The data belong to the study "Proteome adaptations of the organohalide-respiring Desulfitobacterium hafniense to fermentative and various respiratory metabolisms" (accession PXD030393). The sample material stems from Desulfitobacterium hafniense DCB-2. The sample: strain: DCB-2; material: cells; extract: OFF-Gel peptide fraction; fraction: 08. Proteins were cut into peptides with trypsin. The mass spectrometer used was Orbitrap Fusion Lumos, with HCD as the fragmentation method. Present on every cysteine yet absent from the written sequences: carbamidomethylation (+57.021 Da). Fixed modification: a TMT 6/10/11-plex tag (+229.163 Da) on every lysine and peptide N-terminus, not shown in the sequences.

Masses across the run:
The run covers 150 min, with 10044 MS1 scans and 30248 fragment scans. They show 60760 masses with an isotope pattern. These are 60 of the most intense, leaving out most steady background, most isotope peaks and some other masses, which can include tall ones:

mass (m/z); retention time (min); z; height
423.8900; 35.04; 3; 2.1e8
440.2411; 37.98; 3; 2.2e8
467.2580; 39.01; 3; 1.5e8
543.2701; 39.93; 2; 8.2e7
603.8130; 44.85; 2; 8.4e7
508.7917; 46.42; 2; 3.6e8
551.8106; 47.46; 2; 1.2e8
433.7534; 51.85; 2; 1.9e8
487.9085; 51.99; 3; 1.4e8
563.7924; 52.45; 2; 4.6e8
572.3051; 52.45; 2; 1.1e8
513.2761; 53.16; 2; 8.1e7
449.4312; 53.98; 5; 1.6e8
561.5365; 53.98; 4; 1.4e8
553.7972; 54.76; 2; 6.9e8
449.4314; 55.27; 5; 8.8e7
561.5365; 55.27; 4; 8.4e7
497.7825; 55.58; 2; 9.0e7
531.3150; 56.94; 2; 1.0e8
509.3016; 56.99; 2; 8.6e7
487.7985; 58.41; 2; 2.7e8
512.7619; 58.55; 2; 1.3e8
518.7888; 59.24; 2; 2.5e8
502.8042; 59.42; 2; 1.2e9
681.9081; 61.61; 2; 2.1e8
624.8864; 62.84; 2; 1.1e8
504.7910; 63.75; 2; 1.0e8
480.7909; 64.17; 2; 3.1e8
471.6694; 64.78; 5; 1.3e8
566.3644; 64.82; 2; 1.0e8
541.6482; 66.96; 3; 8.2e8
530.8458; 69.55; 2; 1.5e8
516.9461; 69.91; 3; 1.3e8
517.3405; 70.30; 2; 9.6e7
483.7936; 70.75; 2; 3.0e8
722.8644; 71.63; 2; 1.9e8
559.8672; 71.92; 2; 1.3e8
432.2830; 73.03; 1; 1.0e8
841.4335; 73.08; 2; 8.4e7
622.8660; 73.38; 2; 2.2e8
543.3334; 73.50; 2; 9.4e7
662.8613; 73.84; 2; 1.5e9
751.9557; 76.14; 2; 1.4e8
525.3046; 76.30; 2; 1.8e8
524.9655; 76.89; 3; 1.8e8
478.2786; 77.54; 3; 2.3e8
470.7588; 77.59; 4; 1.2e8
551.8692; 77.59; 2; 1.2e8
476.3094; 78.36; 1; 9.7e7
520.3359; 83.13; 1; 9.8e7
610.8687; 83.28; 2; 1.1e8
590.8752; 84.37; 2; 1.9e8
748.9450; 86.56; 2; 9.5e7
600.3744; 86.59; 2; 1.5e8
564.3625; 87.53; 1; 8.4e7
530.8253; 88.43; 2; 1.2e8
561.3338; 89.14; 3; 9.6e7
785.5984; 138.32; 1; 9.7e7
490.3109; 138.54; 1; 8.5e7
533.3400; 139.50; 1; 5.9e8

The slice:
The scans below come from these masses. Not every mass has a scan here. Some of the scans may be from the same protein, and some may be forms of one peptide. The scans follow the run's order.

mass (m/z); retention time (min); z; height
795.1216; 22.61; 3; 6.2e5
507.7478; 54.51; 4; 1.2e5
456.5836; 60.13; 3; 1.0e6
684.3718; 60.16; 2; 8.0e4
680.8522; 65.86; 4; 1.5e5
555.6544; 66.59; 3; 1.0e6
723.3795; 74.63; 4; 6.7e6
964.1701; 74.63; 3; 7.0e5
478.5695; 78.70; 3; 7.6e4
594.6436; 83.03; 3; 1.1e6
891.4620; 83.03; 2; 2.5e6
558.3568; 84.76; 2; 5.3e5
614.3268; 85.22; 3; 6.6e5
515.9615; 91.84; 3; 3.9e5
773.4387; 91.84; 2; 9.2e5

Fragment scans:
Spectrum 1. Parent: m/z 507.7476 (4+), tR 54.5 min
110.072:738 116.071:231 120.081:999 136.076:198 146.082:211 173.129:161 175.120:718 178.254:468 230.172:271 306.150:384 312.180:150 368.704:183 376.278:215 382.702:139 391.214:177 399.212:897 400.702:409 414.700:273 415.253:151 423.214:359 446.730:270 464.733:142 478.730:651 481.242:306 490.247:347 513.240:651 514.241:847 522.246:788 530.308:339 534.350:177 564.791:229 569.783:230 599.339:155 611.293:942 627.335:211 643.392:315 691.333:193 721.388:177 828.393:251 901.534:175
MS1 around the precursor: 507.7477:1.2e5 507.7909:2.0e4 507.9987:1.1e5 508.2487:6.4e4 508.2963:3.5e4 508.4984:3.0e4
Rank 1: GQM(+15.99)EHQSLFNPDSHR [secure]
Protein: DNA repair protein RecN (Dhaf_3483, B8FQ40)
Fragment ions: 120.081 [imm(F)], 611.293 [y5], 399.212 [y3], 514.241 [y4], 522.246 [b7 2+], 110.072 [imm(H)], 175.120 [y1], 478.730 [b6 2+], 513.240 [b7-H2O 2+], 306.150 [y5 2+], 414.700 [b5 2+], 230.172 [intact tag], 828.393 [b5], 569.783 [b8-H2O 2+], 627.335 [b4-CH4SO], 691.333 [b4], 415.253 [b2], 312.180 [y2]

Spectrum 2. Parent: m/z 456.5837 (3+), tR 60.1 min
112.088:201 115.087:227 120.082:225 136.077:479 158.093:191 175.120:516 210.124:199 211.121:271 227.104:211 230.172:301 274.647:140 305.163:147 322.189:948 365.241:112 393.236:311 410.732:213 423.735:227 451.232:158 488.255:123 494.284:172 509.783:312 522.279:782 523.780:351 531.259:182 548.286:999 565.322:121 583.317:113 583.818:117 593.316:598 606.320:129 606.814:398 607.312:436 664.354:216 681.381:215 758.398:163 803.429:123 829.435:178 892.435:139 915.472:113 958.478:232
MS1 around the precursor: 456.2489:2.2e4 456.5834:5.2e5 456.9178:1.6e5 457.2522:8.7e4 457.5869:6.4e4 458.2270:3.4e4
Rank 1: YEAARPEFR [secure]
Protein: Hydrogenase, Fe-only (Dhaf_2037, B8FRF9)
Fragment ions: 548.286 [y4], 322.189 [y2], 522.279 [b2], 593.316 [b3], 175.120 [y1], 136.077 [imm(Y)], 523.780 [b7 2+], 393.236 [b1], 230.172 [intact tag], 958.478 [y8-NH3], 423.735 [y7 2+], 120.082 [imm(F)], 664.354 [b4], 410.732 [b5 2+], 227.104 [internal PE], 112.088 [imm(R-NH3)], 158.093 [y1-NH3], 531.259 [y4-NH3], 829.435 [y7-NH3], 494.284 [a2], 758.398 [y6-NH3], 451.232 [y3], 305.163 [y2-NH3], 274.647 [y4 2+], 488.255 [y8 2+], 803.429 [b5-NH3], 565.322 [a3], 365.241 [a1]

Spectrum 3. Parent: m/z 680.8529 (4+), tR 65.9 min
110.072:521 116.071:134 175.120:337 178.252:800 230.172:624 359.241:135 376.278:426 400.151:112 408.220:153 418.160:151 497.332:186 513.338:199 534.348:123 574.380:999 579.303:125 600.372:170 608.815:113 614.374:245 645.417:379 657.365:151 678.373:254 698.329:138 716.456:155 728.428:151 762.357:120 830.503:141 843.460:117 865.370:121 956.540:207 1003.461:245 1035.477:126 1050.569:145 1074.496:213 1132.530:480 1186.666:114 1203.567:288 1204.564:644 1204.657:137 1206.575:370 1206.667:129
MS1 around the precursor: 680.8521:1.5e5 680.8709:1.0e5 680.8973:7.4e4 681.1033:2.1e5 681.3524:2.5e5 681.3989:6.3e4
Rank 1: M(+15.99)TTVHSYTNDQQILDQSHK [secure]
Protein: Glyceraldehyde-3-phosphate dehydrogenase (Dhaf_2781, B8FX86)
Fragment ions: 230.172 [intact tag], 110.072 [imm(H)], 376.278 [y1], 678.373 [b4], 614.374 [b4-CH4SO], 956.540 [y6], 513.338 [y2], 600.372 [y3], 408.220 [b5 2+], 728.428 [y4], 698.329 [b10 2+], 579.303 [b3], 762.357 [b11 2+], 843.460 [y5]

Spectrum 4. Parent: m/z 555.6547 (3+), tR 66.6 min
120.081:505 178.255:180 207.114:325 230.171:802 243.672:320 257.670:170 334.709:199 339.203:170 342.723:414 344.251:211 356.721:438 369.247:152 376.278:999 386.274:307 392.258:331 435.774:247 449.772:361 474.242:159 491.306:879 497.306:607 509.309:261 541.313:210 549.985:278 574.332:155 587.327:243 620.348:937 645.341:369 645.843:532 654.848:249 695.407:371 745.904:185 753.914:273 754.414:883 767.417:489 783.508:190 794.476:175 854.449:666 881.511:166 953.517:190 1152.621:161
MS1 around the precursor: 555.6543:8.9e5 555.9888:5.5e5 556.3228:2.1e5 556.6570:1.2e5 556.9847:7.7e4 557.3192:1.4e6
Rank 1: RQPTVSFEDK [secure]
Protein: RNA binding S1 domain protein (Dhaf_0142, B8FZC7)
Fragment ions: 376.278 [y1], 620.348 [y3], 491.306 [y2], 230.171 [intact tag], 854.449 [y5], 497.306 [b2-NH3], 645.843 [b9 2+ 13C], 120.081 [imm(F)], 767.417 [y4], 356.721 [b4 2+], 695.407 [b4-NH3], 645.341 [b9 2+], 449.772 [b6 2+], 386.274 [b1], 953.517 [y6], 794.476 [b5-NH3], 257.670 [b2 2+], 881.511 [b6-NH3]

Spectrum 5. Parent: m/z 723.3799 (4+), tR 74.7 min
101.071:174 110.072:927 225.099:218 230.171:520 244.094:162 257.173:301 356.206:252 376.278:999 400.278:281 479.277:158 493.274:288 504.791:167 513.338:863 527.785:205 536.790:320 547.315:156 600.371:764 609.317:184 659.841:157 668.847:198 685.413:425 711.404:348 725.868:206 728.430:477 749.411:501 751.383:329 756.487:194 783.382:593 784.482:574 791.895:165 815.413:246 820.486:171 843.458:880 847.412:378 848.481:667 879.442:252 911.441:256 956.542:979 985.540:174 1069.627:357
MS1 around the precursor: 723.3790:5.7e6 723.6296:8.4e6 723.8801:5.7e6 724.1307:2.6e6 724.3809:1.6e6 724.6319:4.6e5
Relative to scan 3, this peptide measures about 170.11 Da heavier. The peaks in common include scan 3's y1, y2, y3, y4, y5 and y6. Moved by the same mass, divided by the ion's charge: scan 3's b3 to 749.411 (b5 here), b4 to 848.481 (b6 here), b5 2+ to 493.274 (b7 2+ here), b10 2+ to 783.382 (b12 2+ here), b11 2+ to 847.412 (b13 2+ here).
Rank 1: GLM(+15.99)TTVHSYTNDQQILDQSHK [secure]
Protein: Glyceraldehyde-3-phosphate dehydrogenase (Dhaf_2781, B8FX86)
Fragment ions: 376.278 [y1], 956.542 [y6], 110.072 [imm(H)], 843.458 [y5], 513.338 [y2], 600.371 [y3], 848.481 [b6], 783.382 [b12 2+], 784.482 [b6-CH4SO], 230.171 [intact tag], 749.411 [b5], 728.430 [y4], 685.413 [b5-CH4SO], 847.412 [b13 2+], 1069.627 [y7], 711.404 [y4-NH3], 536.790 [b8 2+], 257.173 [y2 2+], 493.274 [b7 2+], 400.278 [b2], 911.441 [b14 2+], 356.206 [y4-NH3 2+], 225.099 [internal HS], 725.868 [b11 2+], 527.785 [b8-H2O 2+], 668.847 [b10 2+], 609.317 [b9-H2O 2+], 985.540 [b7], 101.071 [imm(Q)], 820.486 [a6], 244.094 [internal DQ], 659.841 [b10-H2O 2+], 547.315 [b3]

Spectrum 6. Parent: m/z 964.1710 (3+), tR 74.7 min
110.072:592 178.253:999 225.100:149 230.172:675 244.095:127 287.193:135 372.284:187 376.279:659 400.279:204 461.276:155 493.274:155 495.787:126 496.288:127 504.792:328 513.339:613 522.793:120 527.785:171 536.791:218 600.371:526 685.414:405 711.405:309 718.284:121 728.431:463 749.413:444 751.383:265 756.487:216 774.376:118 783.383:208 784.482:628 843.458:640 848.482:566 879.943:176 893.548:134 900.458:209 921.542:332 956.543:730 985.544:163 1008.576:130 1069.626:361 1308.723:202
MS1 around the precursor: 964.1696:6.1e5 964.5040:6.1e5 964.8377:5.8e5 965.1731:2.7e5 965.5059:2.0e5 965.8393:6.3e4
Same neutral mass as scan 5, in a different charge state and at about the same time. The peaks in common include that scan's b12 2+, y1, y2, y3, y4, y5, y6 and y7.
Rank 1: GLM(+15.99)TTVHSYTNDQQILDQSHK [secure]
Protein: Glyceraldehyde-3-phosphate dehydrogenase (Dhaf_2781, B8FX86)
Fragment ions: 956.543 [y6], 230.172 [intact tag], 376.279 [y1], 843.458 [y5], 784.482 [b6-CH4SO], 513.339 [y2], 110.072 [imm(H)], 848.482 [b6], 600.371 [y3], 728.431 [y4], 749.413 [b5], 685.414 [b5-CH4SO], 1069.626 [y7], 921.542 [b7-CH4SO], 711.405 [y4-NH3], 536.791 [b8 2+], 783.383 [b12 2+], 400.279 [b2], 1308.723 [y9-NH3], 372.284 [a2], 527.785 [b8-H2O 2+], 985.544 [b7], 493.274 [b7 2+], 225.100 [internal HS], 287.193 [b1], 1008.576 [b8-CH4SO], 244.095 [internal DQ], 774.376 [b12-H2O 2+]

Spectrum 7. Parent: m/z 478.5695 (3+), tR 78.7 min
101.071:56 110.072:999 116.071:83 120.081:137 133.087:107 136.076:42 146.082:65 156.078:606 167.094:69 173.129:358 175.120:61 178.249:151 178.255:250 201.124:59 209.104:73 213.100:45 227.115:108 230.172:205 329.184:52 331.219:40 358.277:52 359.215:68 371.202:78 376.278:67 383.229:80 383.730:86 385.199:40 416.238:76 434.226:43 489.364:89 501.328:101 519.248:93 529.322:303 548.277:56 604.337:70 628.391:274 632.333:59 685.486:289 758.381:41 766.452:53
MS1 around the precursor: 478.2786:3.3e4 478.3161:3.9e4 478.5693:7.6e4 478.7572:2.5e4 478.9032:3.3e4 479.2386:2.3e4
Rank 1: ECIHFFTGGH [secure]
Protein: Ferredoxin (Dhaf_4221, B8FUF8)
Fragment ions: 110.072 [imm(H)], 156.078 [y1], 230.172 [intact tag], 120.081 [imm(F)], 519.248 [b2], 604.337 [a3], 359.215 [b1], 632.333 [b3], 213.100 [y2], 385.199 [b4 2+], 331.219 [a1]

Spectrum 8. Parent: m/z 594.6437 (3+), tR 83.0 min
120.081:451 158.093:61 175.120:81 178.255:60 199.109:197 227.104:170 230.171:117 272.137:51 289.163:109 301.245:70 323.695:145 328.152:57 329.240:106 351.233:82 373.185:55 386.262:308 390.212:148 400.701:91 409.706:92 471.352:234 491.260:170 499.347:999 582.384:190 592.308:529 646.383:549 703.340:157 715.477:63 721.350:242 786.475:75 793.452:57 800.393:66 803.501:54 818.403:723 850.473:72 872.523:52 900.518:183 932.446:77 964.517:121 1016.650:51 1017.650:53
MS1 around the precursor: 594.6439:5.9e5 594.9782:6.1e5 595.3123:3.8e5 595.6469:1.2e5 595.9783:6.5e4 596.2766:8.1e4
Rank 1: VGIM(+15.99)FGNPETTTGGR [secure]
Protein: Protein RecA (recA, B8G068)
Fragment ions: 499.347 [b3], 818.403 [y8], 646.383 [b4], 592.308 [y6], 120.081 [imm(F)], 386.262 [b2], 721.350 [y7], 471.352 [a3], 199.109 [internal PE-CO], 582.384 [b4-CH4SO], 900.518 [b7-CH4SO], 227.104 [internal PE], 491.260 [y5], 703.340 [y7-H2O], 390.212 [y4], 964.517 [b7], 230.171 [intact tag], 289.163 [y3], 329.240 [b1], 409.706 [y8 2+], 400.701 [y8-H2O 2+], 175.120 [y1], 932.446 [y9], 786.475 [b6-CH4SO], 850.473 [b6], 301.245 [a1], 800.393 [y8-H2O], 158.093 [y1-NH3], 328.152 [internal PET], 793.452 [b5], 373.185 [y4-NH3], 272.137 [y3-NH3]

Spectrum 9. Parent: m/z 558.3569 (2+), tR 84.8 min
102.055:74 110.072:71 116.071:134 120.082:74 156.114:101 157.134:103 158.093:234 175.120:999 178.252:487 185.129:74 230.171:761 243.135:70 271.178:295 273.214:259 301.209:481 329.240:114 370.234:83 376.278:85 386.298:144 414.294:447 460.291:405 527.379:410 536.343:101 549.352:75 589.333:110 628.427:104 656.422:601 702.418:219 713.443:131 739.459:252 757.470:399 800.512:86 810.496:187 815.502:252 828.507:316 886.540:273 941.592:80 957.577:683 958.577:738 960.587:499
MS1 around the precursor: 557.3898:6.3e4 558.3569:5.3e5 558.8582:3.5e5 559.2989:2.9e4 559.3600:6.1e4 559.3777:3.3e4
Rank 1: AIIETALR [secure]
Protein: Peptidoglycan glycosyltransferase (Dhaf_3845, B8FS73)
Fragment ions: 175.120 [y1], 230.171 [intact tag], 656.422 [b4], 301.209 [b1], 414.294 [b2], 527.379 [b3], 460.291 [y4], 757.470 [b5], 828.507 [b6], 271.178 [y2-NH3], 273.214 [a1], 739.459 [b5-H2O], 815.502 [y7], 158.093 [y1-NH3], 702.418 [y6], 810.496 [b6-H2O], 386.298 [a2], 589.333 [y5], 628.427 [a4], 157.134 [internal AL-CO], 800.512 [a6], 941.592 [b7], 549.352 [parent-H2O 2+], 185.129 [internal AL], 102.055 [imm(E)], 243.135 [internal IE]

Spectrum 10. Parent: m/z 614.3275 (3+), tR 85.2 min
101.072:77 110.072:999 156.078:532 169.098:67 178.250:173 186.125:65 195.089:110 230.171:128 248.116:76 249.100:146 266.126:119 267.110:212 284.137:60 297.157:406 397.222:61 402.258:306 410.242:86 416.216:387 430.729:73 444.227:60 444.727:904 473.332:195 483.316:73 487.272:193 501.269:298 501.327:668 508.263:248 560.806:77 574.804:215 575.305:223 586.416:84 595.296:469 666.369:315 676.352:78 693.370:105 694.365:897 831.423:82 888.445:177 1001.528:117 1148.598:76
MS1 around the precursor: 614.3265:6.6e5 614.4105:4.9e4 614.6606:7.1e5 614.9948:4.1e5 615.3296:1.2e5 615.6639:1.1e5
Rank 1: YDSVHGIFPAQIQH [secure]
Protein: Glyceraldehyde-3-phosphate dehydrogenase (Dhaf_2781, B8FX86)
Fragment ions: 110.072 [imm(H)], 444.727 [b6 2+], 694.365 [b4], 156.078 [y1], 595.296 [b3], 297.157 [internal PAQ], 416.216 [b5 2+], 666.369 [a4], 501.269 [b7 2+], 508.263 [b2], 575.305 [b8 2+ 13C], 574.804 [b8 2+], 267.110 [y2-NH3], 888.445 [b6], 230.171 [intact tag], 266.126 [y2-H2O], 1001.528 [b7], 195.089 [internal HG], 693.370 [y6], 410.242 [internal PAQI], 831.423 [b5], 676.352 [b4-H2O], 101.072 [imm(Q)], 1148.598 [b8], 169.098 [internal PA], 397.222 [y3], 284.137 [y2], 444.227 [internal FPAQ]

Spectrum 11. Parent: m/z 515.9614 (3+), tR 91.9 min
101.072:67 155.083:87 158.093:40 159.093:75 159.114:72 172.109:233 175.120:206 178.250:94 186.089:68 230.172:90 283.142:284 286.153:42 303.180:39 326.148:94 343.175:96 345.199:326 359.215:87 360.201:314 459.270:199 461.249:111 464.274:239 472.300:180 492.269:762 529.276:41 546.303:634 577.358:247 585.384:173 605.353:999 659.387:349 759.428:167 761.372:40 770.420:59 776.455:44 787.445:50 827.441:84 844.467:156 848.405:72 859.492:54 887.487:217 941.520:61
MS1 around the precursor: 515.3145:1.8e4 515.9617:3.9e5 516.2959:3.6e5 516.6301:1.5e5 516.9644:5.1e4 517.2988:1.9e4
Rank 1: DFLPGQLSVGQR [secure]
Protein: ABC transporter related (Dhaf_3473, B8FQ30)
Fragment ions: 605.353 [b3], 492.269 [b2], 546.303 [y5], 659.387 [y6], 345.199 [b1], 360.201 [y3], 283.142 [internal PGQ], 577.358 [a3], 464.274 [a2], 887.487 [b6], 175.120 [y1], 459.270 [y4], 759.428 [b5], 844.467 [y8], 343.175 [y3-NH3], 230.172 [intact tag], 155.083 [internal PG], 827.441 [y8-NH3], 186.089 [internal GQ], 101.072 [imm(Q)], 941.520 [y9], 770.420 [y7-NH3], 859.492 [a6], 787.445 [y7], 286.153 [y2-NH3], 529.276 [y5-NH3], 158.093 [y1-NH3], 303.180 [y2]

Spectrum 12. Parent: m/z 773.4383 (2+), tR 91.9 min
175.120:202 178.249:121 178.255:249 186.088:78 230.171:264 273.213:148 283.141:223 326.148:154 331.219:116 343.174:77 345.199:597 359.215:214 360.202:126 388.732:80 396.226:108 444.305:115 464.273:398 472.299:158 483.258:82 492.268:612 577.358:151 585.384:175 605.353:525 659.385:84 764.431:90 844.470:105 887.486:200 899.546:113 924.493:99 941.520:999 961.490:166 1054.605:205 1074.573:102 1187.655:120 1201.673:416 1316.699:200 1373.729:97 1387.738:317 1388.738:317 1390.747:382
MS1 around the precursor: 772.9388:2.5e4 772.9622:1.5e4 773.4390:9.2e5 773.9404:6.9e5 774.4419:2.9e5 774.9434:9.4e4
Same neutral mass as scan 11, in a different charge state and at about the same time. Shared peaks include that scan's b2, b3, b6, y1, y3, y6, y8 and y9.
Rank 1: DFLPGQLSVGQR [secure]
Protein: ABC transporter related (Dhaf_3473, B8FQ30)
Fragment ions: 941.520 [y9], 492.268 [b2], 345.199 [b1], 605.353 [b3], 1201.673 [y11], 464.273 [a2], 230.171 [intact tag], 283.141 [internal PGQ], 1054.605 [y10], 175.120 [y1], 887.486 [b6], 577.358 [a3], 360.202 [y3], 396.226 [internal LPGQ], 844.470 [y8], 924.493 [y9-NH3], 764.431 [parent-H2O 2+], 659.385 [y6], 483.258 [internal PGQLS], 186.088 [internal GQ], 343.174 [y3-NH3]

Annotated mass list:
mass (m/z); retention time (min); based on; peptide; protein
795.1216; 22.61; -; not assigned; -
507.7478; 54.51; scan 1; GQM(+15.99)EHQSLFNPDSHR; DNA repair protein RecN (B8FQ40)
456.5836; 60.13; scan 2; YEAARPEFR; Hydrogenase, Fe-only (B8FRF9)
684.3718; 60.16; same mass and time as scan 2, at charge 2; YEAARPEFR; Hydrogenase, Fe-only (B8FRF9)
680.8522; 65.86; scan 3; M(+15.99)TTVHSYTNDQQILDQSHK; Glyceraldehyde-3-phosphate dehydrogenase (B8FX86)
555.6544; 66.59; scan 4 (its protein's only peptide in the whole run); RQPTVSFEDK; RNA binding S1 domain protein (B8FZC7) (rests on one peptide)
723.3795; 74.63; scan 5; GLM(+15.99)TTVHSYTNDQQILDQSHK; Glyceraldehyde-3-phosphate dehydrogenase (B8FX86)
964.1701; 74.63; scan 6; GLM(+15.99)TTVHSYTNDQQILDQSHK; Glyceraldehyde-3-phosphate dehydrogenase (B8FX86)
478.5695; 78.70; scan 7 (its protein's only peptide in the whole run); ECIHFFTGGH; Ferredoxin (B8FUF8) (rests on one peptide)
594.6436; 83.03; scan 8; VGIM(+15.99)FGNPETTTGGR; recA
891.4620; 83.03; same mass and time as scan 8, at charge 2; VGIM(+15.99)FGNPETTTGGR; recA
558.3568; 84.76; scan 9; AIIETALR; Peptidoglycan glycosyltransferase (B8FS73)
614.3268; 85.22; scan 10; YDSVHGIFPAQIQH; Glyceraldehyde-3-phosphate dehydrogenase (B8FX86)
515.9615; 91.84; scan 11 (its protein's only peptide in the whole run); DFLPGQLSVGQR; ABC transporter related (B8FQ30) (rests on one peptide)
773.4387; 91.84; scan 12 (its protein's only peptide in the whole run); DFLPGQLSVGQR; ABC transporter related (B8FQ30) (rests on one peptide)

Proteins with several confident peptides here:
- Scans 3, 5, 6 and 10: 3 peptides of Glyceraldehyde-3-phosphate dehydrogenase (Dhaf_2781, B8FX86). These scans cover residues 47-60 and 173-193 of its 334 residues.